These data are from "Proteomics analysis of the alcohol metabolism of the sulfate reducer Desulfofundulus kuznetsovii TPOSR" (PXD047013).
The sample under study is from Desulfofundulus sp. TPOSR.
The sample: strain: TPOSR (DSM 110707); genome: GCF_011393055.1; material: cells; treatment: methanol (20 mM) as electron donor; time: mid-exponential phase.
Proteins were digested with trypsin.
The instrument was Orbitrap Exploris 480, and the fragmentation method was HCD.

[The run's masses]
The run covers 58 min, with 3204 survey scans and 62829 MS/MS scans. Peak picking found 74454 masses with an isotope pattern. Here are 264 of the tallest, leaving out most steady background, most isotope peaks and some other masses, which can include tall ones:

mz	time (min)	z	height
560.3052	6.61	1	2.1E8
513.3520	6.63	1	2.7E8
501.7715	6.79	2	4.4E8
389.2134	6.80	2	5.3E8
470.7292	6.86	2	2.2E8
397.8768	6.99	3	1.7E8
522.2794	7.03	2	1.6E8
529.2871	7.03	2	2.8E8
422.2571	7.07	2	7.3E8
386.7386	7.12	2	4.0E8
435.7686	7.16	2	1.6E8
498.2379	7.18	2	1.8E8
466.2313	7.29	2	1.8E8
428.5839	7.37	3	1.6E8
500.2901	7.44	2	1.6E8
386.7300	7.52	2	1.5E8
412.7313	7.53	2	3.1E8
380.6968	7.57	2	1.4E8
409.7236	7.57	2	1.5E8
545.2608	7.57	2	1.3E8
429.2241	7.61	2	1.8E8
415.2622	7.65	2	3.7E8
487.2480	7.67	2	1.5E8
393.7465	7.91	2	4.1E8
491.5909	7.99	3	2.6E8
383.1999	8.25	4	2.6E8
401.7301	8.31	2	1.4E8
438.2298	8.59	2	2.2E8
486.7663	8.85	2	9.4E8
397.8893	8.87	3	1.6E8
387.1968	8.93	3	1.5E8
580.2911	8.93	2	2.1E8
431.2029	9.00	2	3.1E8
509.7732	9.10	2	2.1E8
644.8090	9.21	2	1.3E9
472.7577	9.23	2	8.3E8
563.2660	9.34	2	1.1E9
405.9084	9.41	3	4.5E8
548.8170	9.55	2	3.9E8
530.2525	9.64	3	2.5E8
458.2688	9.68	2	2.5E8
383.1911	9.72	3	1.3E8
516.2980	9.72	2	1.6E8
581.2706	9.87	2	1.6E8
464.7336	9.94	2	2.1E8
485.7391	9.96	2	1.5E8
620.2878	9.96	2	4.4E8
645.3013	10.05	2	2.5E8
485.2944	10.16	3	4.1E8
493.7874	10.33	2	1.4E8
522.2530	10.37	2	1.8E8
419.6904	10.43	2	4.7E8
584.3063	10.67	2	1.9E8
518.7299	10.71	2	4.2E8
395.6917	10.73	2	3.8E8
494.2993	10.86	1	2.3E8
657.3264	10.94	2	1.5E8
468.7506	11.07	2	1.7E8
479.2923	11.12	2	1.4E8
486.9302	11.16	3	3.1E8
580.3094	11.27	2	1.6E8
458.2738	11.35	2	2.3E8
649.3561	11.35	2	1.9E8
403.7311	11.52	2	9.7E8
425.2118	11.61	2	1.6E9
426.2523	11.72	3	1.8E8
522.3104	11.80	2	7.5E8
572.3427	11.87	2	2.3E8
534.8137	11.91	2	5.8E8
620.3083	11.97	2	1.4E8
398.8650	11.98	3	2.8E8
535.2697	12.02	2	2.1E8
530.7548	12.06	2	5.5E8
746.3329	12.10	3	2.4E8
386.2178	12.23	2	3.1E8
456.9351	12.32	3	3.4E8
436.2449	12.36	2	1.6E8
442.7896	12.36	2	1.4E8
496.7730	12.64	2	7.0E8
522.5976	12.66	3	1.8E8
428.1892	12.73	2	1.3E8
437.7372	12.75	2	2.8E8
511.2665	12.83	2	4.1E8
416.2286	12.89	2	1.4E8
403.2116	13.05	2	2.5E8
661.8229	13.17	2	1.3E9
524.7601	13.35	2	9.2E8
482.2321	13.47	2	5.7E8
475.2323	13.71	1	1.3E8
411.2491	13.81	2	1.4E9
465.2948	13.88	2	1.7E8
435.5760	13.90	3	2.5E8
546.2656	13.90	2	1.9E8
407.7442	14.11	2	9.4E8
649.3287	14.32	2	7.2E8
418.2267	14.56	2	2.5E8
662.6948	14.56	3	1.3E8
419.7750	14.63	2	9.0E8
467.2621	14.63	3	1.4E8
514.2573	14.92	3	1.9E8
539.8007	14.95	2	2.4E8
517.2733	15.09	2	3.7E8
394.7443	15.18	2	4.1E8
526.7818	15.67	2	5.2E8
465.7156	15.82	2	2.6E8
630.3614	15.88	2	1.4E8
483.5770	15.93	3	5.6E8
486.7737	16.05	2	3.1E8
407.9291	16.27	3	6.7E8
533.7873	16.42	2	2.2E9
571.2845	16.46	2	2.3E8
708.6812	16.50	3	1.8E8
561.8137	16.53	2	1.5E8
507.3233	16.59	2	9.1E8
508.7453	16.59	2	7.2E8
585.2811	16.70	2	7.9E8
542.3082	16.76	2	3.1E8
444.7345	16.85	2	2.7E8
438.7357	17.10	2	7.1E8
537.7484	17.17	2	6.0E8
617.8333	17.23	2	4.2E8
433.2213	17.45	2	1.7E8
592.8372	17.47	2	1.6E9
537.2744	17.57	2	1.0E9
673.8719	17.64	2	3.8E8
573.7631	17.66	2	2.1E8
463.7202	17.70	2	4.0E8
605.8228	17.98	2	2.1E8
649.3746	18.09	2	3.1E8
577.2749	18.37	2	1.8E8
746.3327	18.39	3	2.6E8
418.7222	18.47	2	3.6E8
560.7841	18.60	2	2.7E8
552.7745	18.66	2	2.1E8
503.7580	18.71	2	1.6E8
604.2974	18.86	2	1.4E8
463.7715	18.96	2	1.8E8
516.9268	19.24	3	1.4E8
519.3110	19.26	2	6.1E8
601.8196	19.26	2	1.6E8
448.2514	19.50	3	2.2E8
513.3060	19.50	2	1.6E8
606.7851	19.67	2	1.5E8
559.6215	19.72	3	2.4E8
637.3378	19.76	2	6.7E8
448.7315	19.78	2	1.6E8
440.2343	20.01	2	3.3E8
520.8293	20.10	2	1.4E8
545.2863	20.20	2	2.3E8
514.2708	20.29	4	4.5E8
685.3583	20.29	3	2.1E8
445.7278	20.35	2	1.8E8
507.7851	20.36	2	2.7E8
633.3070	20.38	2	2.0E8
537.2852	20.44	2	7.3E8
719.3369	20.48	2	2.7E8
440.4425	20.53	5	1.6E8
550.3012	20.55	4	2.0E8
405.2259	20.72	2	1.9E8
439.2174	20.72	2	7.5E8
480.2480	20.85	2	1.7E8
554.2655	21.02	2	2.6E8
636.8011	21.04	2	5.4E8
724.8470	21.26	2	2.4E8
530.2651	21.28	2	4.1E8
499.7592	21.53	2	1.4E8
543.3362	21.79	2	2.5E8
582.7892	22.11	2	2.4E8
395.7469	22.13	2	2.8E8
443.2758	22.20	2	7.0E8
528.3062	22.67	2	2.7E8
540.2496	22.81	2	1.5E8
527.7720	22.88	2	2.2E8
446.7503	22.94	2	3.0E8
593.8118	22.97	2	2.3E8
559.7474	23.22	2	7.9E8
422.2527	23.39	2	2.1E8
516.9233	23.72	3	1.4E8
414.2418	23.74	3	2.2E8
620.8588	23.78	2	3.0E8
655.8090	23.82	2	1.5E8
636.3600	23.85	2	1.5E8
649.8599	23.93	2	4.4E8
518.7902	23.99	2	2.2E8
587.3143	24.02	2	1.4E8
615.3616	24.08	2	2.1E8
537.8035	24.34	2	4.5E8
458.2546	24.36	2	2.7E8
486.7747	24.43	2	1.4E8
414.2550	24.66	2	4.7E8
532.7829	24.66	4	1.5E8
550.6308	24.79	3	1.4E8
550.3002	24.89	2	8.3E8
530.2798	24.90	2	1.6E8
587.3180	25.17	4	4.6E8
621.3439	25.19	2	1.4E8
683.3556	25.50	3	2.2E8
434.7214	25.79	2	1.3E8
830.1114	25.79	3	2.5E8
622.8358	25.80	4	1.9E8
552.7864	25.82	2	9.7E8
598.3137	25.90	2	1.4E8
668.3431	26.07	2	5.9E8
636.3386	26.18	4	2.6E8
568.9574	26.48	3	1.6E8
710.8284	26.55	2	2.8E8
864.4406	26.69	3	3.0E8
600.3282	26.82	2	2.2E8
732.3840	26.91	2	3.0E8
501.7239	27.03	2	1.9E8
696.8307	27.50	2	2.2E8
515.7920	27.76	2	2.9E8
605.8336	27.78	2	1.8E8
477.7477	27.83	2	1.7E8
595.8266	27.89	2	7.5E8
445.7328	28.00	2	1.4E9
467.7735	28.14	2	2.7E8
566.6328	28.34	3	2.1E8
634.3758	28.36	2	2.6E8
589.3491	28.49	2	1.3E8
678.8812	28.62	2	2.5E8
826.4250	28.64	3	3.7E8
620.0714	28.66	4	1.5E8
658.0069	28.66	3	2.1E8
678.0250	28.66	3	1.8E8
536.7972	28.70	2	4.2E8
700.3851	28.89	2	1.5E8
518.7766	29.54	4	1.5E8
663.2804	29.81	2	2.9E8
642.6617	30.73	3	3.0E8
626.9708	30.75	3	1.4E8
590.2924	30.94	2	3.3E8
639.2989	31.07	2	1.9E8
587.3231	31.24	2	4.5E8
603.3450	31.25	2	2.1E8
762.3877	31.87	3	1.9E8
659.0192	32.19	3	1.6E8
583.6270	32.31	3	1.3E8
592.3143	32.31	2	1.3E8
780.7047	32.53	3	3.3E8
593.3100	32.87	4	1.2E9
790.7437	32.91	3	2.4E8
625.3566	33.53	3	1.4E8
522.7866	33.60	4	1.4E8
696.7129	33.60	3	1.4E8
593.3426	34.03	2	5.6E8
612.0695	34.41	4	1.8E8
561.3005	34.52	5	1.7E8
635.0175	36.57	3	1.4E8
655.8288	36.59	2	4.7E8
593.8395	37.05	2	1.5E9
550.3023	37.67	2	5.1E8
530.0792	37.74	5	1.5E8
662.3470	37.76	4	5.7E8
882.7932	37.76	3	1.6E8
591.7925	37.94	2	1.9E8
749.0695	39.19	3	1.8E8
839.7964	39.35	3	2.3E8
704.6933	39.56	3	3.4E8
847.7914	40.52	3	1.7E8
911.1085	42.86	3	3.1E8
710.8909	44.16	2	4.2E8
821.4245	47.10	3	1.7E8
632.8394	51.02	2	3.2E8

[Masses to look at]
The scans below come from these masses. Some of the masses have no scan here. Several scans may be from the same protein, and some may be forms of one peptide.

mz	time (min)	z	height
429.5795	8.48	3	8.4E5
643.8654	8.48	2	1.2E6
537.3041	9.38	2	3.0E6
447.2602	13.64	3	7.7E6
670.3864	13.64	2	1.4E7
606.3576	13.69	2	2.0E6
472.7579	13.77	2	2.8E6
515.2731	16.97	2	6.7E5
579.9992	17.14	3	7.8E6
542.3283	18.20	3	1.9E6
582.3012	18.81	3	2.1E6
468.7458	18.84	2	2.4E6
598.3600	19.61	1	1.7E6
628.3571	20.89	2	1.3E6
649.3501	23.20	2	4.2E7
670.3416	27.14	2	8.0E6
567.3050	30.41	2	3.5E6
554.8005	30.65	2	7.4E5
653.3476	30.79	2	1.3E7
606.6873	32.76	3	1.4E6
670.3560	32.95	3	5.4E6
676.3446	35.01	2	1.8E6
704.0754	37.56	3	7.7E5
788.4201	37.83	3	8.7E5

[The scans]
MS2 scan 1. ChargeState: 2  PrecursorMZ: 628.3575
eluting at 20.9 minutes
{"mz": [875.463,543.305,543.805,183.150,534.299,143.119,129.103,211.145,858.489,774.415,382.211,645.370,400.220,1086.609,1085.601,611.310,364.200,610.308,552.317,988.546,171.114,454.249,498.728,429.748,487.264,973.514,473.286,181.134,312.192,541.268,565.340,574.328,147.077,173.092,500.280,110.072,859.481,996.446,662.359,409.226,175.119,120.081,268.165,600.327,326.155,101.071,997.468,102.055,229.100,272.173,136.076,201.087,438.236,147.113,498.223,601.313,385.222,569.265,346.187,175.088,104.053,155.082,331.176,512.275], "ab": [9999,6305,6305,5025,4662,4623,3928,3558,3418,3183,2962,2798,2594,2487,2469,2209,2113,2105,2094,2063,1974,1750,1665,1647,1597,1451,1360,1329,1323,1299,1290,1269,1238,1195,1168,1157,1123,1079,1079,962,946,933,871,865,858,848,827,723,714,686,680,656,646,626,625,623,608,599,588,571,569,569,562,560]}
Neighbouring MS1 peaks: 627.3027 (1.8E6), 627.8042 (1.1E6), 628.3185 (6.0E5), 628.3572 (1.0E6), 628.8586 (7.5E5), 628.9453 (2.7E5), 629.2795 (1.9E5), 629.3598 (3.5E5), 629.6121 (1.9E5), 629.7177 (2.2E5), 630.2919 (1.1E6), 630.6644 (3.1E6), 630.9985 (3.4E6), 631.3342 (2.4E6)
Ion assignments: 101.071 imm Q; 102.055 imm E; 143.119 a2; 171.114 b2; 175.119 y1; 268.165 b3; 312.192 internal PLT; 400.220 internal TGQI; 438.236 y8²⁺; 473.286 y4; 512.275 internal PLTEA; 534.299 y10-H2O²⁺; 543.305 y10²⁺; 543.805 y10²⁺ M+1; 574.328 y5; 645.370 y6; 774.415 y7; 875.463 y8; 988.546 y9; 1085.601 y10; 1086.609 y10 M+1
Best candidate: AVPLTEATGQIR
Match confidence: 0.99
From: ATP-dependent 6-phosphofructokinase (pfkA, A0A1M6DFJ2, Desulfofundulus thermosubterraneus)

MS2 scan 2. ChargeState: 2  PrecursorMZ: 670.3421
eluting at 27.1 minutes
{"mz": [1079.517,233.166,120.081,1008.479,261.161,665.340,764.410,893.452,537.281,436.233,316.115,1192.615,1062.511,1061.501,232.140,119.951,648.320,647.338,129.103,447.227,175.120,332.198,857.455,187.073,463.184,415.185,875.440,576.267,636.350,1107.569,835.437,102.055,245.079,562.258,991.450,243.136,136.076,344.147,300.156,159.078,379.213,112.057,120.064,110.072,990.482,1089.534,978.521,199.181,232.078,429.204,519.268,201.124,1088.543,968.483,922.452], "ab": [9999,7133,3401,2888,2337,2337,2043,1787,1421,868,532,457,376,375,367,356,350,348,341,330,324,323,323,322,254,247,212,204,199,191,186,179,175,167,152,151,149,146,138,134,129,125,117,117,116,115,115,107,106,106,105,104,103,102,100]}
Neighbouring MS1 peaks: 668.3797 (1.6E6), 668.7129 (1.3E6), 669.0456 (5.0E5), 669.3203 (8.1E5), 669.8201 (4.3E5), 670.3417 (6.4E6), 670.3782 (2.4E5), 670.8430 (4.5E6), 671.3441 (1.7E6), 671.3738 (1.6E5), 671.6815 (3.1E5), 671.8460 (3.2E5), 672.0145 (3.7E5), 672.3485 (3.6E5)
Ion assignments: 102.055 imm E; 120.081 imm F; 159.078 internal TG; 175.120 y1; 187.073 internal AD; 232.140 y2; 233.166 a2; 245.079 internal DE; 261.161 b2; 300.156 internal IAD; 316.115 internal ADE; 332.198 b3; 344.147 internal DEV; 379.213 y3; 415.185 internal ADEV; 429.204 internal IADE; 436.233 y4; 447.227 b4; 519.268 y5-H2O; 537.281 y5; 576.267 b5; 648.320 y6-NH3; 665.340 y6; 764.410 y7; 875.440 y8-H2O; 893.452 y8; 991.450 y9-NH3; 1008.479 y9; 1061.501 y10-H2O; 1062.511 y10-H2O M+1; 1079.517 y10
Best candidate: FIADEVQTGFGR
Match confidence: 0.99
From: Putrescine aminotransferase (SAMN02745219_02967, A0A1M6KTR8, Desulfofundulus thermosubterraneus)

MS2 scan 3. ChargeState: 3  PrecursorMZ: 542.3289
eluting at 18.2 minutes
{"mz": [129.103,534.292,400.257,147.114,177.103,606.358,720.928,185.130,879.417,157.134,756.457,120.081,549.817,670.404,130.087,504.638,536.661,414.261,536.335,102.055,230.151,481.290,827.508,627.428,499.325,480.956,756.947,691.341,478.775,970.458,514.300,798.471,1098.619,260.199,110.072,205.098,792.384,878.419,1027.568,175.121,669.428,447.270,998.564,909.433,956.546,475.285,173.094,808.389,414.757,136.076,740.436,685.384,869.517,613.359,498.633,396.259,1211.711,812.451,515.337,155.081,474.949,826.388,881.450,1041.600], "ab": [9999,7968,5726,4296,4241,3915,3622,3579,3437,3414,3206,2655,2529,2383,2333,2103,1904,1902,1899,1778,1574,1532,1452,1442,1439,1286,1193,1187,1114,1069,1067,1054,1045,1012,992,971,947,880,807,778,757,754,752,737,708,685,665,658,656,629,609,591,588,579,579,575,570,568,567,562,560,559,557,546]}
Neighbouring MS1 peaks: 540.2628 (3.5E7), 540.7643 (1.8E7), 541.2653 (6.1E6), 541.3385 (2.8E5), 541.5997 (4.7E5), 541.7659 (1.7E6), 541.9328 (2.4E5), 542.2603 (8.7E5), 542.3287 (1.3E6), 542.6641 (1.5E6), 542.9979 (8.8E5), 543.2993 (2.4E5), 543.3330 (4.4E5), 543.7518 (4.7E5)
Ion assignments: 102.055 imm E; 129.103 y1-H2O; 130.087 y1-NH3; 147.114 y1; 155.081 internal PG; 157.134 a2; 173.094 internal AT; 185.130 b2; 230.151 internal TK; 396.259 b4-H2O; 400.257 y4; 414.261 y8²⁺; 447.270 y13³⁺; 478.775 y9²⁺; 480.956 y14³⁺; 481.290 y14³⁺ M+1; 499.325 y5; 514.300 y10²⁺; 536.661 parent-NH3³⁺; 549.817 y11²⁺; 606.358 y12²⁺; 613.359 b12²⁺; 627.428 y6; 669.428 b7; 670.404 y13²⁺; 720.928 y14²⁺; 756.457 y7; 798.471 b8; 827.508 y8; 869.517 b9; 956.546 y9; 998.564 b10; 1027.568 y10; 1098.619 y11; 1211.711 y12
Best candidate: LATKLAAEAEKVPGVK
Match confidence: 0.99
From: Sporulation lipoprotein, YhcN/YlaJ family (SAMN02745219_00044, A0A1M6A7M8, Desulfofundulus thermosubterraneus)

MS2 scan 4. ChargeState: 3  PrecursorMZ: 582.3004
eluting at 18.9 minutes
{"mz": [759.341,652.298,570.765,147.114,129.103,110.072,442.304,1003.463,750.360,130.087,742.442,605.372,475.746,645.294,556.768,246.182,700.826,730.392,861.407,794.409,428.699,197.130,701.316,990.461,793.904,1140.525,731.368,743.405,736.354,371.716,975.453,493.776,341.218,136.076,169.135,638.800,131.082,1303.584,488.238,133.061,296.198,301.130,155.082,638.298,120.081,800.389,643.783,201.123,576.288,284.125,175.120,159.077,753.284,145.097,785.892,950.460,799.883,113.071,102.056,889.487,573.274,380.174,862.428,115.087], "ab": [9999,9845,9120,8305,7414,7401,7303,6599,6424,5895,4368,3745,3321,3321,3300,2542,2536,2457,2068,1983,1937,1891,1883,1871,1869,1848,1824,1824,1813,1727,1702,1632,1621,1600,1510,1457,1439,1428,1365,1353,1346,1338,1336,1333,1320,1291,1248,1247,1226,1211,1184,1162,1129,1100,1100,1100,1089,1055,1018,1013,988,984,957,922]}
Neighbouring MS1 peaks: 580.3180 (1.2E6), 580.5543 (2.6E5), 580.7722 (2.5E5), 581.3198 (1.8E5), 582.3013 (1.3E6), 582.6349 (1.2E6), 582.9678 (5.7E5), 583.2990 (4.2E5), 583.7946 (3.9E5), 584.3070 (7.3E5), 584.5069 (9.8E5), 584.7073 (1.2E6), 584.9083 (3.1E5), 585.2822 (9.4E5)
Ion assignments: 110.072 imm H; 120.081 imm F; 129.103 y1-H2O; 130.087 y1-NH3; 131.082 a2; 136.076 imm Y; 147.114 y1; 159.077 b2; 169.135 internal PV-CO; 197.130 internal PV; 246.182 y2; 296.198 internal PVV; 301.130 internal HY; 371.716 y6²⁺; 380.174 b7²⁺; 428.699 b8²⁺; 442.304 y4; 493.776 y8²⁺; 570.765 b10²⁺; 576.288 parent-H2O³⁺; 605.372 y5; 643.783 b11-NH3²⁺; 645.294 b6; 652.298 b11²⁺; 700.826 b12²⁺; 750.360 b13²⁺; 759.341 b7; 793.904 y13²⁺; 794.409 y13²⁺ M+1; 799.883 b14²⁺; 800.389 b14²⁺ M+1; 889.487 y7; 1003.463 b9; 1140.525 b10; 1303.584 b11
Best candidate: GTTNRDNPFHYPVVK
Match confidence: 0.99
From: ATP-dependent 6-phosphofructokinase (pfkA, A0A1M6DFJ2, Desulfofundulus thermosubterraneus)

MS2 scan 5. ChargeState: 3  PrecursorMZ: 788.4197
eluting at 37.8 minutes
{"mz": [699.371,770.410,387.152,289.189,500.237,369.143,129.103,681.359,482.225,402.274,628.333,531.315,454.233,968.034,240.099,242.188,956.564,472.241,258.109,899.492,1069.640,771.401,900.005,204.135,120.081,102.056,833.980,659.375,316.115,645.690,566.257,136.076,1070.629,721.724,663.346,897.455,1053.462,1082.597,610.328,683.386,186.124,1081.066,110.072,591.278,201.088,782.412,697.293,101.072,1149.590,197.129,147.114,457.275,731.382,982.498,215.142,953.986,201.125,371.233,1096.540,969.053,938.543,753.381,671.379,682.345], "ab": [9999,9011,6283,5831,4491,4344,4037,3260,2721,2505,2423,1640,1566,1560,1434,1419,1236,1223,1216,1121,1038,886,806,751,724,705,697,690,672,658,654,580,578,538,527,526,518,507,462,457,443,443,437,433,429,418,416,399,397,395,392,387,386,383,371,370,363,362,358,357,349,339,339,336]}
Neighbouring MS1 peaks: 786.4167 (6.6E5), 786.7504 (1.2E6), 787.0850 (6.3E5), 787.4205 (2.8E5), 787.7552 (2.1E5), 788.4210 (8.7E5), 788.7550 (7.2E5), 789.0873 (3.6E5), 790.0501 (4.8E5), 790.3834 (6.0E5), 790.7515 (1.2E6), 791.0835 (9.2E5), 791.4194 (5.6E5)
Ion assignments: 101.072 imm Q; 102.056 imm E; 110.072 imm H; 129.103 y1-H2O; 147.114 y1; 186.124 y2-H2O; 201.088 b2; 204.135 y2; 316.115 b3; 457.275 y5; 566.257 b5; 591.278 b10²⁺; 683.386 y18³⁺; 697.293 b6; 721.724 y19³⁺; 782.412 parent-H2O³⁺; 833.980 y15²⁺; 897.455 b15²⁺; 899.492 y16²⁺; 938.543 y9-H2O; 953.986 b16²⁺; 956.564 y9; 968.034 y17²⁺; 982.498 b17²⁺; 1053.462 b9; 1069.640 y10
Best candidate: AEDIHMNIEQLLTERIGPVGK
Match confidence: 0.90
From: Argininosuccinate lyase (argH, A0A1M6E606, Desulfofundulus thermosubterraneus)

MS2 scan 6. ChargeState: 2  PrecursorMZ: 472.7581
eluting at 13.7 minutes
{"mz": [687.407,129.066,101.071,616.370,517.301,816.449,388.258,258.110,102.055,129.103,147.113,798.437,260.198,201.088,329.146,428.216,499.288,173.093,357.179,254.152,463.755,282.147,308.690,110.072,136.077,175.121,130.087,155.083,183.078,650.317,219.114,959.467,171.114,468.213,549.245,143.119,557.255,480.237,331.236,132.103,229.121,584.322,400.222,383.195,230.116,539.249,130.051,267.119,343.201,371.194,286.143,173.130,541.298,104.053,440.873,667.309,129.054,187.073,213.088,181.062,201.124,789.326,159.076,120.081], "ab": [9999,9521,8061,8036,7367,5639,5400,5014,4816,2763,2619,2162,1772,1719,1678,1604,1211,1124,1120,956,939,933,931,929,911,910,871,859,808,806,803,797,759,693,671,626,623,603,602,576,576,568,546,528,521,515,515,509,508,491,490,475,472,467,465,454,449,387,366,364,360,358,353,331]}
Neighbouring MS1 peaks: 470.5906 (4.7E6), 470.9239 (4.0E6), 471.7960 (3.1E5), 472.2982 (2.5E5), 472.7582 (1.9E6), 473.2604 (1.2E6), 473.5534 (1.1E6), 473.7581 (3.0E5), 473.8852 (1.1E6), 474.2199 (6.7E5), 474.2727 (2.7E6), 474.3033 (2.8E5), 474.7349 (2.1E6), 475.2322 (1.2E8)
Ion assignments: 101.071 a2; 102.055 imm E; 129.066 b2; 129.103 y1-H2O; 130.087 y1-NH3; 143.119 internal AV-CO; 147.113 y1; 159.076 internal EG-CO; 171.114 internal AV; 173.093 internal AE-CO; 183.078 internal AE-H2O; 187.073 internal EG; 201.088 internal AE; 201.124 internal VE-CO; 229.121 internal VE; 230.116 a3; 258.110 b3; 260.198 y2; 286.143 internal VEG; 308.690 y6²⁺; 329.146 b4; 331.236 y3; 357.179 internal AVEG; 371.194 internal AEAV; 388.258 y4; 400.222 a5; 428.216 b5; 463.755 parent-H2O²⁺; 499.288 y5-H2O; 517.301 y5; 539.249 b6-H2O; 557.255 b6; 616.370 y6; 667.309 b8-H2O; 687.407 y7; 798.437 y8-H2O; 816.449 y8
Best candidate: GAEAVEGAIK
Match confidence: 0.95
From: Putrescine aminotransferase (SAMN02745219_02967, A0A1M6KTR8, Desulfofundulus thermosubterraneus)

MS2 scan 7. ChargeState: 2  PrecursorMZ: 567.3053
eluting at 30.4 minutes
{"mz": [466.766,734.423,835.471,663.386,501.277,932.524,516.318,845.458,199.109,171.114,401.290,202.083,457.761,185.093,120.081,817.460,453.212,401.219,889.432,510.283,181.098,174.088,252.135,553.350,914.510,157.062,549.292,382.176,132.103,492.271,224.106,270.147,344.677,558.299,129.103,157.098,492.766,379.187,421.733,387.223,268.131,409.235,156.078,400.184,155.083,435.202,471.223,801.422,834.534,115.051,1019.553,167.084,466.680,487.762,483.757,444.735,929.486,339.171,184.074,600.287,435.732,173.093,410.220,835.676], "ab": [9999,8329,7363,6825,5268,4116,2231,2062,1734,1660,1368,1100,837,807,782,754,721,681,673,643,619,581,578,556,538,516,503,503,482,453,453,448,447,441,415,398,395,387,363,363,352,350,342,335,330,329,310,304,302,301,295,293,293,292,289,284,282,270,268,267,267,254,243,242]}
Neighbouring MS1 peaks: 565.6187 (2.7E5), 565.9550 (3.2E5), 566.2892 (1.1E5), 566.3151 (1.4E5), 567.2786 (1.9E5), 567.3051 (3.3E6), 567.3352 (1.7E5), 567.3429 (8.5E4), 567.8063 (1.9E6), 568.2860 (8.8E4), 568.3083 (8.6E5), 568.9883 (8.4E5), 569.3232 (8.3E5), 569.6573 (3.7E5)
Ion assignments: 115.051 b2; 120.081 imm F; 132.103 y1; 155.083 internal TA-H2O; 157.098 internal SP-CO; 167.084 internal SP-H2O; 171.114 internal PT-CO; 173.093 internal TA; 174.088 a3; 181.098 internal PT-H2O; 184.074 b3-H2O; 185.093 internal SP; 199.109 internal PT; 202.083 b3; 252.135 internal PTA-H2O; 270.147 internal PTA; 382.176 b5-H2O; 400.184 b5; 401.290 y3; 409.235 y7-H2O²⁺; 453.212 b6-H2O; 457.761 y8-H2O²⁺; 466.766 y8²⁺; 471.223 b6; 501.277 y9-H2O²⁺; 510.283 y9²⁺; 516.318 y4; 558.299 parent-H2O²⁺; 600.287 b7-H2O; 663.386 y5; 734.423 y6; 817.460 y7-H2O; 835.471 y7; 914.510 y8-H2O; 932.524 y8; 1019.553 y9
Best candidate: GGSPTAFDRIL
Match confidence: 0.99
From: ATP-dependent 6-phosphofructokinase (pfkA, A0A1M6DFJ2, Desulfofundulus thermosubterraneus)

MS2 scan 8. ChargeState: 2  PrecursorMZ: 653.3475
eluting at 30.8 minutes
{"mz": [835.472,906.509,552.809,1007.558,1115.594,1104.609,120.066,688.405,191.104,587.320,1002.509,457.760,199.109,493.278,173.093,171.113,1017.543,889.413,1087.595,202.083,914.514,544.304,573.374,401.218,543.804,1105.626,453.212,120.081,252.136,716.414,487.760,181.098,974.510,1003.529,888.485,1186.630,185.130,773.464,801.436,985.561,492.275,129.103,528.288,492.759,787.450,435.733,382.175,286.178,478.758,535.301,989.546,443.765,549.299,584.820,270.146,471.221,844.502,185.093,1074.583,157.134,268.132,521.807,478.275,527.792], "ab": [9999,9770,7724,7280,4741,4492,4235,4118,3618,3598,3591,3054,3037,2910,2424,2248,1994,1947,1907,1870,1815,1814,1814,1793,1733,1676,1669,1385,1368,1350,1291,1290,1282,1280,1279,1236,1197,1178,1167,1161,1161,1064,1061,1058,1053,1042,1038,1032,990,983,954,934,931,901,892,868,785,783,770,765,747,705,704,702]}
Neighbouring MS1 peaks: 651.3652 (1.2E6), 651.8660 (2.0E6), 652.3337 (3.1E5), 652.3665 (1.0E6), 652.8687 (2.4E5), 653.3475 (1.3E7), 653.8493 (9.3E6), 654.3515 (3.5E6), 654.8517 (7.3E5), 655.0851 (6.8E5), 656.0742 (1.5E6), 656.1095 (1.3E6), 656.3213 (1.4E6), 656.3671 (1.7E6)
Against scan 7, this peptide measures about 172.08 Da heavier. Shared peaks include that scan's b3 and b6. Shifted by that mass: that scan's y3 to 573.374 (y5 here), y4 to 688.405 (y6 here), y5 to 835.472 (y7 here), y6 to 906.509 (y8 here), y7 to 1007.558 (y9 here).
Ion assignments: 120.066 y1; 120.081 imm F; 157.134 internal LA-CO; 171.113 internal PT-CO; 173.093 y2-H2O; 181.098 internal PT-H2O; 185.093 internal SP; 185.130 internal LA; 191.104 y2; 199.109 internal PT; 202.083 b3; 252.136 internal PTA-H2O; 270.146 internal PTA; 286.178 y3-H2O; 382.175 b5-H2O; 453.212 b6-H2O; 471.221 b6; 543.804 y10-H2O²⁺; 544.304 y10-H2O²⁺ M+1; 549.299 b11-H2O²⁺; 552.809 y10²⁺; 573.374 y5; 587.320 y11-H2O²⁺; 688.405 y6; 835.472 y7; 889.413 b9; 906.509 y8; 974.510 a10; 989.546 y9-H2O; 1002.509 b10; 1007.558 y9; 1087.595 a11; 1104.609 y10; 1115.594 b11; 1186.630 b12
Best candidate: GGSPTAFDRILAT
Match confidence: 0.99
From: ATP-dependent 6-phosphofructokinase (pfkA, A0A1M6DFJ2, Desulfofundulus thermosubterraneus)

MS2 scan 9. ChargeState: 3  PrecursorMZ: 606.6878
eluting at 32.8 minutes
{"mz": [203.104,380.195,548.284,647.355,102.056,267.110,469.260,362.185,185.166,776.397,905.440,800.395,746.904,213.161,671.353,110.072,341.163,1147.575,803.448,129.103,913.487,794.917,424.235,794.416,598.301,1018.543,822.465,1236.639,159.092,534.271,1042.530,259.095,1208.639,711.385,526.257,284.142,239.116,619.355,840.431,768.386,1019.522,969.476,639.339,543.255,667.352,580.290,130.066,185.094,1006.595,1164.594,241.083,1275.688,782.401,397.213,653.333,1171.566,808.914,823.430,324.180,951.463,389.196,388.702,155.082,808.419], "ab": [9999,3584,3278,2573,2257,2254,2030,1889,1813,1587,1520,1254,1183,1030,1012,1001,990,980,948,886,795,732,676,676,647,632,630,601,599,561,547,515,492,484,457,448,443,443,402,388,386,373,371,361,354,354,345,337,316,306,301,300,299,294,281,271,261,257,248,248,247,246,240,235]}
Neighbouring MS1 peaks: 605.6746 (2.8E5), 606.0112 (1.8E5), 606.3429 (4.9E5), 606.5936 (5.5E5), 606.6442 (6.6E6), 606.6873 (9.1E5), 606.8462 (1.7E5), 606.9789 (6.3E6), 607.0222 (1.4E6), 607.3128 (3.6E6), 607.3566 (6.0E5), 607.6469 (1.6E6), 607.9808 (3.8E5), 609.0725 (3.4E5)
Ion assignments: 102.056 imm E; 129.103 y1-H2O; 185.166 a2; 213.161 b2; 746.904 y15²⁺; 803.448 y16²⁺; 1006.595 y9
Best candidate: VIIGGDGSLAIAKELYAK
Match confidence: 0.60
Alternatives: something else (prob. 0.40)
From: a variant or close relative of ATP-dependent 6-phosphofructokinase (pfkA, A0A1M6DFJ2, Desulfofundulus thermosubterraneus), if the peptide is right

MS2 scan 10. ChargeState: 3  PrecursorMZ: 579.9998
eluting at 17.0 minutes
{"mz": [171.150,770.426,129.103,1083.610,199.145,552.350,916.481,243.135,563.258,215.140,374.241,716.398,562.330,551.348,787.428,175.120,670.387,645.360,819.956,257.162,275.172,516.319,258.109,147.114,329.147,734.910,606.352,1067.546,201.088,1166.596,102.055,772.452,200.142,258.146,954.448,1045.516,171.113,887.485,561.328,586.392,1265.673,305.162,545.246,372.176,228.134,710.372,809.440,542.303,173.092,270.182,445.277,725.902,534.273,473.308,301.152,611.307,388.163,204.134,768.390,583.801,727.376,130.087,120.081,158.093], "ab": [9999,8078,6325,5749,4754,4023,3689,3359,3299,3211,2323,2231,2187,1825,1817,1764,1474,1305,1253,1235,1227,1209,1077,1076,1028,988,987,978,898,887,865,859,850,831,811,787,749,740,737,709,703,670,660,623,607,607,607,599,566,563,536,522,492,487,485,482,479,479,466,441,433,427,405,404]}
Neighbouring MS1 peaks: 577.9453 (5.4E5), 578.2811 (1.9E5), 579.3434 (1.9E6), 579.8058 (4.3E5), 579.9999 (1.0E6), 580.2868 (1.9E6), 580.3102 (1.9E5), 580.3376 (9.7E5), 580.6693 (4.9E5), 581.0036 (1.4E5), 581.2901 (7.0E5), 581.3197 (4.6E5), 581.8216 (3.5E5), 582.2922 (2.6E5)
Ion assignments: 102.055 imm E; 129.103 y1-H2O; 130.087 y1-NH3; 147.114 y1; 171.113 internal VA; 171.150 a2; 173.092 internal AE-CO; 199.145 b2; 201.088 internal AE; 215.140 internal EL-CO; 228.134 internal VQ; 243.135 internal EL; 257.162 y2-H2O; 258.109 internal AEG; 258.146 y2-NH3; 270.182 b3; 275.172 y2; 329.147 internal AEGA; 374.241 y3; 473.308 y4; 542.303 y10²⁺; 586.392 y5; 606.352 y11²⁺; 611.307 internal PVDGEL; 670.387 y13²⁺; 725.902 y14-H2O²⁺; 734.910 y14²⁺; 770.426 y15²⁺; 772.452 y7; 787.428 b16-H2O²⁺; 819.956 y16²⁺; 887.485 y8; 1083.610 y10; 1265.673 b13
Best candidate: VVAEGAKPVDGELVVQK
Match confidence: 0.99
From: ATP-dependent 6-phosphofructokinase (pfkA, A0A1M6DFJ2, Desulfofundulus thermosubterraneus)

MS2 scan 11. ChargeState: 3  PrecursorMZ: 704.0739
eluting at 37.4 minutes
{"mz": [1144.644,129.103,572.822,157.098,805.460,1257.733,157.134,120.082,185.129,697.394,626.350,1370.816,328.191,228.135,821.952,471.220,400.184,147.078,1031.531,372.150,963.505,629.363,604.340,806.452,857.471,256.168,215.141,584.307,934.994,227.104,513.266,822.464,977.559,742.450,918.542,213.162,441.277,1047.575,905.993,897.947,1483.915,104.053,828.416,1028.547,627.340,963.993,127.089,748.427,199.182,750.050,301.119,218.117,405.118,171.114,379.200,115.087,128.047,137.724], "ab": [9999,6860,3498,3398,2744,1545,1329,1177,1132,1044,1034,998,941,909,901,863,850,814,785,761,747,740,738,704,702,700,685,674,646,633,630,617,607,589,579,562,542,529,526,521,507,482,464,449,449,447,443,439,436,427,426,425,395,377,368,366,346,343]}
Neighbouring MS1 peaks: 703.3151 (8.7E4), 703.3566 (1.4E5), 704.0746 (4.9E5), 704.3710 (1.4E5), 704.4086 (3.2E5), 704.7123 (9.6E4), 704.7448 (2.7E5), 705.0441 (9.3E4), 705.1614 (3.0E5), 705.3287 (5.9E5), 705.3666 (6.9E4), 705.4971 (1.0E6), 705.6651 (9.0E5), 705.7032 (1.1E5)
Ion assignments: 129.103 a2; 157.098 b2; 171.114 internal VA; 213.162 internal VI; 227.104 internal PE; 228.135 b3; 328.191 internal DVI; 572.822 y9²⁺; 629.363 y10²⁺; 742.450 y12²⁺; 805.460 y6; 918.542 y7; 977.559 y18²⁺; 1047.575 y8; 1144.644 y9; 1257.733 y10; 1370.816 y11; 1483.915 y12
Best candidate: GVAGGADVILIPEIPYRIEK
Match confidence: 0.90
From: ATP-dependent 6-phosphofructokinase (pfkA, A0A1M6DFJ2, Desulfofundulus thermosubterraneus)

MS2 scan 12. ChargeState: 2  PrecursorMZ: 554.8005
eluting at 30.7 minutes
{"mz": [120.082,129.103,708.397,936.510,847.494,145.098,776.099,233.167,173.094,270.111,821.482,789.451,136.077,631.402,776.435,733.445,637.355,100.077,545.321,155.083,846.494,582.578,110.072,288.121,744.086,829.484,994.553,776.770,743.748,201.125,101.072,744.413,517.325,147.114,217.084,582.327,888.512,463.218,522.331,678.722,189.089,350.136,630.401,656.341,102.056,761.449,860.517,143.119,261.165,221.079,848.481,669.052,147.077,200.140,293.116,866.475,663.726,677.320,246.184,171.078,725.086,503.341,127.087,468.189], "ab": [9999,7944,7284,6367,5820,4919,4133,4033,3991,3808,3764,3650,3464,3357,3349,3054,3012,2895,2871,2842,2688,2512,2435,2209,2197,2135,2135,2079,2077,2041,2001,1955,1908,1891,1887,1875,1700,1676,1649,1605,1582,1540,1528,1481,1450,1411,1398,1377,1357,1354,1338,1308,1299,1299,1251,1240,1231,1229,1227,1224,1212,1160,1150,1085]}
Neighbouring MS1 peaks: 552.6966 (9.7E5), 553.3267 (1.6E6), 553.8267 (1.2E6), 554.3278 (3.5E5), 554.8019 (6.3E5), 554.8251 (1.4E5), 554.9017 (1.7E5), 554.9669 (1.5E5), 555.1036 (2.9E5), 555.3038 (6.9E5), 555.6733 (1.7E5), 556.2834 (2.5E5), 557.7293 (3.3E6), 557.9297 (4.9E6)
Ion assignments: 129.103 y1-H2O; 136.077 imm Y; 145.098 a2; 147.114 y1; 155.083 b2-H2O; 173.094 b2; 246.184 y2; 270.111 b3-H2O; 288.121 b3; 350.136 internal ADY; 522.331 y4; 637.355 y5; 708.397 y6; 821.482 y7; 936.510 y8
Best candidate: ATDLADYLVK
Match confidence: 0.99
From: Argininosuccinate lyase (argH, A0A1M6E606, Desulfofundulus thermosubterraneus)

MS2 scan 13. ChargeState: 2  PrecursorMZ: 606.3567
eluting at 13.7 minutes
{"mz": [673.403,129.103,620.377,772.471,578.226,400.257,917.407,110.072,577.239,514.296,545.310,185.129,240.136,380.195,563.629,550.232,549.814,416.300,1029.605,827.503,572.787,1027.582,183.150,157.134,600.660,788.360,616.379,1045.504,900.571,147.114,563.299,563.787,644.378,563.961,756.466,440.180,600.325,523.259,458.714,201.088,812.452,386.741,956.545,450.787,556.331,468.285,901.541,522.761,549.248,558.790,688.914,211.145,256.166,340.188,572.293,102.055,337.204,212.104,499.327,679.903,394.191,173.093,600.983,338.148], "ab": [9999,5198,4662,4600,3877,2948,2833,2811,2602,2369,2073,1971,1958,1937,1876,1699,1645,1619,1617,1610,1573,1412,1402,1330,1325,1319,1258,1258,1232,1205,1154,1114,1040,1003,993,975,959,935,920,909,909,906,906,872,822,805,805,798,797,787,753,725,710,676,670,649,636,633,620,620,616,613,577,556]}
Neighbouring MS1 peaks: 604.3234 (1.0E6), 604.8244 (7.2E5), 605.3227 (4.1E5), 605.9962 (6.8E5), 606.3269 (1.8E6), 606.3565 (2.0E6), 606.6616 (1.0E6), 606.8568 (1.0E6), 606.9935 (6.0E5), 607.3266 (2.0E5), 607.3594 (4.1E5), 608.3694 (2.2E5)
Against scan 3, this peptide measures about 413.27 Da lighter. Recurring here: that scan's y4, y5, y7, y8, y9, y10, y10²⁺ and y11²⁺. Moved by the same mass: scan 3's b7 to 256.166 (b3 here).
Ion assignments: 102.055 imm E; 129.103 y1-H2O; 147.114 y1; 157.134 a2; 185.129 b2; 256.166 b3; 400.257 y4; 499.327 y5; 514.296 y10²⁺; 549.814 y11²⁺; 756.466 y7; 812.452 b8; 827.503 y8; 956.545 y9; 1027.582 y10
Best candidate: LAAEAEKVPGVK
Match confidence: 0.99
From: Sporulation lipoprotein, YhcN/YlaJ family (SAMN02745219_00044, A0A1M6A7M8, Desulfofundulus thermosubterraneus)

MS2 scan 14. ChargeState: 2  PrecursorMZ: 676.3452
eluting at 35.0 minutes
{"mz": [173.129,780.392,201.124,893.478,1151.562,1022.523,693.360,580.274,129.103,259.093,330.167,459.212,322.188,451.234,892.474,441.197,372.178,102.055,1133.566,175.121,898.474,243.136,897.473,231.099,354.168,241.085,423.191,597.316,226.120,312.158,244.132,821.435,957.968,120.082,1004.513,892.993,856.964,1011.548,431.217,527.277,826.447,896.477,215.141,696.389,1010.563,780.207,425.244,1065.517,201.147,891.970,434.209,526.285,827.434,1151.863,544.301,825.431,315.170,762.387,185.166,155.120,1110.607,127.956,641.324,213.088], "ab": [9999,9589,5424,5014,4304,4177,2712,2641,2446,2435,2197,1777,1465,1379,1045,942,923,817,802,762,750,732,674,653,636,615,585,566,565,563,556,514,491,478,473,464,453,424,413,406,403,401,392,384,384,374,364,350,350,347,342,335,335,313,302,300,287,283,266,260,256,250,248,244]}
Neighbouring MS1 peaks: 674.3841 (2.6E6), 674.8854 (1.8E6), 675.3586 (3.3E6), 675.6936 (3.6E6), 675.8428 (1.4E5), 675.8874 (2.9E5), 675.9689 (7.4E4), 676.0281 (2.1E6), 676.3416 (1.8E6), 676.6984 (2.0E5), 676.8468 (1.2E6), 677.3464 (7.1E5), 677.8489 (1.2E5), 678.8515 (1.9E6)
Ion assignments: 102.055 imm E; 120.082 imm F; 173.129 a2; 175.121 y1; 201.124 b2; 215.141 internal LE-CO; 231.099 internal EE-CO; 241.085 internal EE-H2O; 243.136 internal LE; 259.093 internal EE; 312.158 b3-H2O; 322.188 y2; 330.167 b3; 354.168 internal LEE-H2O; 372.178 internal LEE; 431.217 a4; 434.209 y3-NH3; 441.197 b4-H2O; 451.234 y3; 459.212 b4; 580.274 y4; 641.324 b6-H2O; 693.360 y5; 762.387 y6-H2O; 780.392 y6; 893.478 y7; 1004.513 y8-H2O; 1022.523 y8; 1133.566 y9-H2O; 1151.562 y9
Best candidate: SLEELSLEEFR
Match confidence: 0.99
From: Argininosuccinate lyase (argH, A0A1M6E606, Desulfofundulus thermosubterraneus)

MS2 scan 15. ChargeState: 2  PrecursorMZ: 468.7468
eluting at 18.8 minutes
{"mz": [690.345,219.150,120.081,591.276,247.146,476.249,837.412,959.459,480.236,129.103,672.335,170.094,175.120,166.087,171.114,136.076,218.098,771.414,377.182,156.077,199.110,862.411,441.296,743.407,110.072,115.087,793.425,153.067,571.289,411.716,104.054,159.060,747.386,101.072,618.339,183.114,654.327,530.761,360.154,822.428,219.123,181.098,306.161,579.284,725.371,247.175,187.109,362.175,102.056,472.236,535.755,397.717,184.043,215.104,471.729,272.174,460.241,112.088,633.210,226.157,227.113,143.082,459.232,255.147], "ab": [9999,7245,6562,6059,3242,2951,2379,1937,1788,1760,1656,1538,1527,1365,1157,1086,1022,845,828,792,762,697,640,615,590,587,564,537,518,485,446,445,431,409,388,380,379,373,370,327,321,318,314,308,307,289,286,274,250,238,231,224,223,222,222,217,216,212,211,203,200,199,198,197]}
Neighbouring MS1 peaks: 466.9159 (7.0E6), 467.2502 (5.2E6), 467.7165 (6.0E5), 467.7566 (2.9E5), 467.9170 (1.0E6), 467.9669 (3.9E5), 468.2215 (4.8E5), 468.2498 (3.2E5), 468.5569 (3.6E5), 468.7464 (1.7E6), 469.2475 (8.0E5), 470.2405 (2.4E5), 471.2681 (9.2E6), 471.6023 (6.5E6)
Ion assignments: 112.088 imm R-NH3; 120.081 imm F; 175.120 y1; 187.109 internal VS; 215.104 internal VD; 219.150 a2; 247.146 b2; 360.154 y3-NH3; 362.175 internal FVD; 377.182 y3; 476.249 y4; 591.276 y5; 672.335 y6-H2O; 690.345 y6; 837.412 y7
Best candidate: VFVDVSDR
Match confidence: 0.99
From: ATP-dependent 6-phosphofructokinase (pfkA, A0A1M6DFJ2, Desulfofundulus thermosubterraneus)

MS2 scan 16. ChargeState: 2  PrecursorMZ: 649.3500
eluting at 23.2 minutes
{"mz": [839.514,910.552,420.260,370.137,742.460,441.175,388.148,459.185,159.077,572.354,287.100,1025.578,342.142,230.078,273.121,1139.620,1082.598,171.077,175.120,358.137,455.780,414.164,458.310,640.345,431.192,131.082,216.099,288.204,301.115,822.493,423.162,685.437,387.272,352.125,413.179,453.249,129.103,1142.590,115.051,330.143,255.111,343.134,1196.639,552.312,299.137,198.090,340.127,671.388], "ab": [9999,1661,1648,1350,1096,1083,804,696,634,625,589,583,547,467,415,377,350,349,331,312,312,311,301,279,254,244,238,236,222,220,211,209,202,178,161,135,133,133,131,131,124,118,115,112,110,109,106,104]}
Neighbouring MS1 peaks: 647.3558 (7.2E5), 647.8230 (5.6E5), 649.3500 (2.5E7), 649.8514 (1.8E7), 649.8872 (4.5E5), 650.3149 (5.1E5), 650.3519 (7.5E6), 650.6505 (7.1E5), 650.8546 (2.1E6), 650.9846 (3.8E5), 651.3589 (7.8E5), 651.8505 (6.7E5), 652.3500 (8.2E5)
Ion assignments: 115.051 internal GG; 131.082 a2; 159.077 b2; 175.120 y1; 198.090 b3-H2O; 216.099 b3; 230.078 internal GGD; 255.111 b4-H2O; 273.121 b4; 287.100 internal GGGD; 288.204 y2; 301.115 internal GGDA; 370.137 b5-H2O; 387.272 y3; 388.148 b5; 420.260 y8²⁺; 431.192 a6; 441.175 b6-H2O; 453.249 internal PGLNA; 455.780 y9²⁺; 458.310 y4; 459.185 b6; 552.312 internal PGLNAV; 572.354 y5; 640.345 parent-H2O²⁺; 685.437 y6; 742.460 y7; 822.493 y8-NH3; 839.514 y8; 910.552 y9; 1025.578 y10; 1082.598 y11; 1139.620 y12; 1196.639 y13
Best candidate: TGGGDAPGLNAVIR
Match confidence: 0.99
From: ATP-dependent 6-phosphofructokinase (pfkA, A0A1M6DFJ2, Desulfofundulus thermosubterraneus)

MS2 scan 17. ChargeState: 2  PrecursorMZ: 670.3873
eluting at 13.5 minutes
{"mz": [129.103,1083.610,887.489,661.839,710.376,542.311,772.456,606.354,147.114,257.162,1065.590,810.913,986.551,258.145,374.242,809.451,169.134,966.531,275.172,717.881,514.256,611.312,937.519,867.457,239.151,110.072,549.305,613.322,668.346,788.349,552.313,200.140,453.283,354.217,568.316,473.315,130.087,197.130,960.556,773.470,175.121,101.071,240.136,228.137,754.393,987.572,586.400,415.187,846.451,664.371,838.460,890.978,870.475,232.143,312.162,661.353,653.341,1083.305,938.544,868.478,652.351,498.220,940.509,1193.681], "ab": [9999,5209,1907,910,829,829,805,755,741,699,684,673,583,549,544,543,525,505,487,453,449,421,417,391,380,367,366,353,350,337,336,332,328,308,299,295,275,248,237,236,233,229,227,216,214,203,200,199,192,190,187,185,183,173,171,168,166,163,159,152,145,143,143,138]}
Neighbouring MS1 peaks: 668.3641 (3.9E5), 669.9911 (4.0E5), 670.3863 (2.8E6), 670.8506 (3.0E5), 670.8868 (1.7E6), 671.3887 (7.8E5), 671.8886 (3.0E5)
Against scan 10, this peptide measures about 398.22 Da lighter. Shared peaks include scan 10's y3, y4, y5, y7, y8, y10, y10²⁺ and y11²⁺. Moved by the same mass: scan 10's b13 to 867.457 (b9 here).
Ion assignments: 101.071 a2; 129.103 y1-H2O; 130.087 y1-NH3; 147.114 y1; 169.134 internal PV-CO; 197.130 internal PV; 200.140 internal AK; 228.137 internal VQ; 239.151 b3-H2O; 240.136 b3-NH3; 257.162 b3; 258.145 y2-NH3; 275.172 y2; 354.217 b4; 374.242 y3; 415.187 internal DGEL; 453.283 b5; 473.315 y4; 498.220 internal PVDGE; 542.311 y10²⁺; 568.316 b6; 586.400 y5; 606.354 y11²⁺; 772.456 y7; 867.457 b9; 870.475 y8-NH3; 887.489 y8; 966.531 b10; 986.551 y9; 1065.590 b11; 1083.610 y10; 1193.681 y11-H2O
Best candidate: GAKPVDGELVVQK
Match confidence: 0.99
From: ATP-dependent 6-phosphofructokinase (pfkA, A0A1M6DFJ2, Desulfofundulus thermosubterraneus)

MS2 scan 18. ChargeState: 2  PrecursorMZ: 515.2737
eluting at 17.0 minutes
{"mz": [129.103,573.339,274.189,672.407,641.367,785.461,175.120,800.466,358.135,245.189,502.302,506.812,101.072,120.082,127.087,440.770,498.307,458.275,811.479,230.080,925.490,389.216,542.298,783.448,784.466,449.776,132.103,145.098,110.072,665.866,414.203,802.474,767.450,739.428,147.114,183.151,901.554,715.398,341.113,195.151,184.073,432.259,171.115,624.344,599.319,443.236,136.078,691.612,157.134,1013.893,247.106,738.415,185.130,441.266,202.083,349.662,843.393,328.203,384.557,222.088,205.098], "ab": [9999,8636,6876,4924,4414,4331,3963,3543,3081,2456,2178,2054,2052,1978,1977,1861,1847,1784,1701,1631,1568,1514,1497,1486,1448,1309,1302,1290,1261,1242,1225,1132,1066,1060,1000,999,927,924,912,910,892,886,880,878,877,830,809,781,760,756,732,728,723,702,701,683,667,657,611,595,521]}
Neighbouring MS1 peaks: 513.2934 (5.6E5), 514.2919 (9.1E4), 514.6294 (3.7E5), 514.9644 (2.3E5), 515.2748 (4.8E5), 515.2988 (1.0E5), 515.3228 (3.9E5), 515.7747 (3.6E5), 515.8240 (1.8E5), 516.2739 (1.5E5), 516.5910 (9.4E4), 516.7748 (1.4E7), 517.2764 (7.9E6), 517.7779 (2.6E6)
Ion assignments: 101.072 imm Q; 175.120 y1; 202.083 a2; 230.080 b2; 274.189 y2; 341.113 b3-NH3; 358.135 b3; 389.216 y3; 414.203 internal DQVA; 502.302 y4; 573.339 y5; 672.407 y6; 800.466 y7
Best candidate: NDQVALDVR
Match confidence: 0.99
From: Argininosuccinate lyase (argH, A0A1M6E606, Desulfofundulus thermosubterraneus)

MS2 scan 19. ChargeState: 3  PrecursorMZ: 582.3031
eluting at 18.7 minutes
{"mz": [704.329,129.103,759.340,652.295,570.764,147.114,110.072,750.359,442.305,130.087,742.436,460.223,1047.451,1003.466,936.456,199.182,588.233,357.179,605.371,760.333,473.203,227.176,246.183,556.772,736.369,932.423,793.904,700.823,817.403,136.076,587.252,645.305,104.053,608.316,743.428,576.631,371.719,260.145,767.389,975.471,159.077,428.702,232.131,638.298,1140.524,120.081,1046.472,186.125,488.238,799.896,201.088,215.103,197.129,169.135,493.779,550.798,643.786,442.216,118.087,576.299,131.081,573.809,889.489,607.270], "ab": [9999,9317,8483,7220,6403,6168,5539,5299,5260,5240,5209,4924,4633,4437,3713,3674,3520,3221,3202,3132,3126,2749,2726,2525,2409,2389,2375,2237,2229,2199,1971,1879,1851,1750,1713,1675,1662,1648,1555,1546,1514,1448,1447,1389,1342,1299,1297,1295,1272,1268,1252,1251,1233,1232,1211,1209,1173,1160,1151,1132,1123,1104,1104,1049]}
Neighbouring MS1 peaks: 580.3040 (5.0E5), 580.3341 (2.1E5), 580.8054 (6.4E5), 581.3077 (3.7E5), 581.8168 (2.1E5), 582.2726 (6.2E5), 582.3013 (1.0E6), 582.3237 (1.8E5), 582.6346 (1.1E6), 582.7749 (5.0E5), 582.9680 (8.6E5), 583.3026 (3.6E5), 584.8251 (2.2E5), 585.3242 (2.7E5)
The same precursor as scan 4 and at about the same time. The peaks in common include scan 4's y1, y2, y4, y5, y6²⁺, y7, y8²⁺ and y13²⁺.
Ion assignments: 110.072 imm H; 120.081 imm F; 129.103 y1-H2O; 130.087 y1-NH3; 131.081 a2; 136.076 imm Y; 147.114 y1; 159.077 b2; 169.135 internal PV-CO; 197.129 internal PV; 232.131 a3; 246.183 y2; 371.719 y6²⁺; 428.702 b8²⁺; 442.305 y4; 493.779 y8²⁺; 550.798 y9²⁺; 570.764 b10²⁺; 576.299 parent-H2O³⁺; 576.631 parent-NH3³⁺; 605.371 y5; 608.316 y10²⁺; 643.786 b11-NH3²⁺; 645.305 b6; 652.295 b11²⁺; 700.823 b12²⁺; 742.436 y6; 750.359 b13²⁺; 759.340 b7; 793.904 y13²⁺; 799.896 b14²⁺; 889.489 y7; 975.471 a9; 1003.466 b9; 1140.524 b10
Best candidate: GTTNRDNPFHYPVVK
Match confidence: 0.99
From: ATP-dependent 6-phosphofructokinase (pfkA, A0A1M6DFJ2, Desulfofundulus thermosubterraneus)

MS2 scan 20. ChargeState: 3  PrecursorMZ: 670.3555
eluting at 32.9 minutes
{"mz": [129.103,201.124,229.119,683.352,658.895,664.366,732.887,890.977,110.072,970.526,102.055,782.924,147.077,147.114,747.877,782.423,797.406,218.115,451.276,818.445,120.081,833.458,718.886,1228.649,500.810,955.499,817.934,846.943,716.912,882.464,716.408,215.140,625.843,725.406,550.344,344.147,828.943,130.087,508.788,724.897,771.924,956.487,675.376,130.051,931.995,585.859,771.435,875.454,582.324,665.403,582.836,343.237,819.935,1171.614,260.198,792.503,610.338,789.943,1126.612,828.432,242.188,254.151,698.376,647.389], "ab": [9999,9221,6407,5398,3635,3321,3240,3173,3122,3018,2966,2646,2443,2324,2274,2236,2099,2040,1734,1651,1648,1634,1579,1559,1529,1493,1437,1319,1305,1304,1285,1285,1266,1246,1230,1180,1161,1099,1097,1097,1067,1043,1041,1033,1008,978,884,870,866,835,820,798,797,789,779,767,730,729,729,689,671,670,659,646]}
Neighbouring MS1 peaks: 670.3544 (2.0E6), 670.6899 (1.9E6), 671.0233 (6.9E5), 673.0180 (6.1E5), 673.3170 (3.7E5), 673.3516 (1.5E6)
Ion assignments: 102.055 imm E; 110.072 imm H; 120.081 imm F; 130.051 y1-NH3; 147.077 y1; 201.124 a2; 218.115 y2; 229.119 b2; 344.147 b3; 610.338 y6; 658.895 y13²⁺; 716.408 y14²⁺; 716.912 y14²⁺ M+1; 789.943 y15²⁺; 797.406 b15²⁺; 833.458 y16²⁺; 846.943 b16²⁺; 882.464 y17-NH3²⁺; 890.977 y17²⁺; 931.995 b18²⁺; 955.499 y18²⁺
Best candidate: VEDSFDPIRLGGIGHVVAQ
Match confidence: 0.99
From: ATP-dependent 6-phosphofructokinase (pfkA, A0A1M6DFJ2, Desulfofundulus thermosubterraneus)

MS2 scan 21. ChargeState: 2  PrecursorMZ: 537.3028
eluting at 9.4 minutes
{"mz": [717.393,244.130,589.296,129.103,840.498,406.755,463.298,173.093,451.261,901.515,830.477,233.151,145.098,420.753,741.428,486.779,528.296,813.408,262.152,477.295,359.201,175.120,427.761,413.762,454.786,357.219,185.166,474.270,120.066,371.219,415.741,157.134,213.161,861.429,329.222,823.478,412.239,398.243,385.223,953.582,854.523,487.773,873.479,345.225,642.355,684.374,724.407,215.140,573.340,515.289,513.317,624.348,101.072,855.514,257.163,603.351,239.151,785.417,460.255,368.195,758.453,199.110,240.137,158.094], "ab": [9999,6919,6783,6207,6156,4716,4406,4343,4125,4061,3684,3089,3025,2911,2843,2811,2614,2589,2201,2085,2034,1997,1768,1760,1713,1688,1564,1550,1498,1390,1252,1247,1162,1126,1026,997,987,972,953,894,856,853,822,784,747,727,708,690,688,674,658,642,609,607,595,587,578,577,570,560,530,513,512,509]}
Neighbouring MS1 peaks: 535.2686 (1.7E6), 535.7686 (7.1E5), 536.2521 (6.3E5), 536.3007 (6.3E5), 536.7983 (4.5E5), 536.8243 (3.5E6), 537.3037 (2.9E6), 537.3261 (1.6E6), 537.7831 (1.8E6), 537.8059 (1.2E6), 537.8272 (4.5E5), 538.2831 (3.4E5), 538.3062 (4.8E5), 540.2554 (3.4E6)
Ion assignments: 145.098 a2; 158.094 y1-NH3; 173.093 b2; 175.120 y1; 244.130 b3; 329.222 a4; 345.225 y3; 357.219 b4; 359.201 y6²⁺; 415.741 y7²⁺; 451.261 y8²⁺; 474.270 y4; 486.779 y9²⁺; 528.296 parent-H2O²⁺; 589.296 y5; 717.393 y6; 830.477 y7; 901.515 y8
Best candidate: TAAIKDEVAR
Match confidence: 0.99
From: Sporulation lipoprotein, YhcN/YlaJ family (SAMN02745219_00044, A0A1M6A7M8, Desulfofundulus thermosubterraneus)

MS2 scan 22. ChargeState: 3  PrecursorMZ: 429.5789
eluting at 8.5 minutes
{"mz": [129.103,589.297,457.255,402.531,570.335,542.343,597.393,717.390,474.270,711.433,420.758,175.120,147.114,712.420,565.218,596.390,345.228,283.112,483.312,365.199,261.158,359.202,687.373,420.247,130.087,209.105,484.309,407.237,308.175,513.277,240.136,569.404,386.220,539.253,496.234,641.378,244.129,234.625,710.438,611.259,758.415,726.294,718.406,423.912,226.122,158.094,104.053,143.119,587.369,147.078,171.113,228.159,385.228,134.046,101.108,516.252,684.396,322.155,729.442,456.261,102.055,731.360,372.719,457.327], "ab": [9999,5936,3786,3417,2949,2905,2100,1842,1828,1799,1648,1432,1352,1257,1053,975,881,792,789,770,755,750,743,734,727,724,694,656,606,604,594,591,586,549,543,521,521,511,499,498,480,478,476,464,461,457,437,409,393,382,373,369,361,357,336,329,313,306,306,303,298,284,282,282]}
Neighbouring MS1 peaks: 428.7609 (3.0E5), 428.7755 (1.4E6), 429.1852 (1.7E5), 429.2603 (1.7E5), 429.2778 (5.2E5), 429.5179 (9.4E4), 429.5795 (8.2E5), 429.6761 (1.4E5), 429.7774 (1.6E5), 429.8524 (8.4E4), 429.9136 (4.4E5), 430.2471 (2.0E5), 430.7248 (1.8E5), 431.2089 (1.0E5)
Compared with scan 21, the neutral mass is about 213.12 Da heavier. Shared peaks include scan 21's y1, y3, y4, y5, y6 and y6²⁺. Moved by the same mass: that scan's b2 to 386.220 (b4 here), b3 to 457.255 (b5 here), b4 to 570.335 (b6 here).
Ion assignments: 101.108 imm K; 102.055 imm E; 158.094 b3²⁺; 175.120 y1; 226.122 internal TAA-H2O; 244.129 internal TAA; 345.228 y3; 359.202 y6²⁺; 386.220 b4; 407.237 b8²⁺; 423.912 parent-NH3³⁺; 456.261 y4-H2O; 457.255 b5; 474.270 y4; 542.343 a6; 570.335 b6; 589.297 y5; 717.390 y6
Best candidate: GRTAAIKDEVAR
Match confidence: 0.99
From: Sporulation lipoprotein, YhcN/YlaJ family (SAMN02745219_00044, A0A1M6A7M8, Desulfofundulus thermosubterraneus)

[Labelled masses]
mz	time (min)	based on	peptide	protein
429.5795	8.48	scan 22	GRTAAIKDEVAR	Sporulation lipoprotein, YhcN/YlaJ family (A0A1M6A7M8)
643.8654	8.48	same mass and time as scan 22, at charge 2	GRTAAIKDEVAR	Sporulation lipoprotein, YhcN/YlaJ family (A0A1M6A7M8)
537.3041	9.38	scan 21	TAAIKDEVAR	Sporulation lipoprotein, YhcN/YlaJ family (A0A1M6A7M8)
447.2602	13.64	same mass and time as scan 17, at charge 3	GAKPVDGELVVQK	pfkA
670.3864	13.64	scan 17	GAKPVDGELVVQK	pfkA
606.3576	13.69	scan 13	LAAEAEKVPGVK	Sporulation lipoprotein, YhcN/YlaJ family (A0A1M6A7M8)
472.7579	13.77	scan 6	GAEAVEGAIK	Putrescine aminotransferase (A0A1M6KTR8)
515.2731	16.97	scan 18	NDQVALDVR	argH
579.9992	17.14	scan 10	VVAEGAKPVDGELVVQK	pfkA
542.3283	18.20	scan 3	LATKLAAEAEKVPGVK	Sporulation lipoprotein, YhcN/YlaJ family (A0A1M6A7M8)
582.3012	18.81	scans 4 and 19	GTTNRDNPFHYPVVK	pfkA
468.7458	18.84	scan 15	VFVDVSDR	pfkA
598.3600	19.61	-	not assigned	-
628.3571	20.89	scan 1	AVPLTEATGQIR	pfkA
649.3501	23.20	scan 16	TGGGDAPGLNAVIR	pfkA
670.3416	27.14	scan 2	FIADEVQTGFGR	Putrescine aminotransferase (A0A1M6KTR8)
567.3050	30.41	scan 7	GGSPTAFDRIL	pfkA
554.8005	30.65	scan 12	ATDLADYLVK	argH
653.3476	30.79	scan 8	GGSPTAFDRILAT	pfkA
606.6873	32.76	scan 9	VIIGGDGSLAIAKELYAK (uncertain)	a variant or close relative of pfkA, if the peptide is right
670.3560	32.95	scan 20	VEDSFDPIRLGGIGHVVAQ	pfkA
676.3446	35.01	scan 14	SLEELSLEEFR	argH
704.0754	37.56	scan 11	GVAGGADVILIPEIPYRIEK	pfkA
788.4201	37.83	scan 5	AEDIHMNIEQLLTERIGPVGK	argH

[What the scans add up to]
- Scans 1, 4, 7, 8, 10, 11, 15, 16, 17, 19 and 20: 10 peptides of ATP-dependent 6-phosphofructokinase (pfkA, A0A1M6DFJ2, Desulfofundulus thermosubterraneus). These scans cover residues 14-27, 76-90, 95-102, 199-218, 237-253, 255-273, 294-306 and 334-345 of its 366 residues. Scan 9 may belong here too.
- Scans 2 and 6: 2 peptides of Putrescine aminotransferase (SAMN02745219_02967, A0A1M6KTR8, Desulfofundulus thermosubterraneus). These scans cover residues 135-144 and 245-256 of its 472 residues.
- Scans 3, 13, 21 and 22: 4 peptides of Sporulation lipoprotein, YhcN/YlaJ family (SAMN02745219_00044, A0A1M6A7M8, Desulfofundulus thermosubterraneus). These scans cover residues 62-77 and 101-112 of its 168 residues.
- Scans 5, 12, 14 and 18: 4 peptides of Argininosuccinate lyase (argH, A0A1M6E606, Desulfofundulus thermosubterraneus). These scans cover residues 81-101, 110-118, 367-376 and 401-411 of its 458 residues.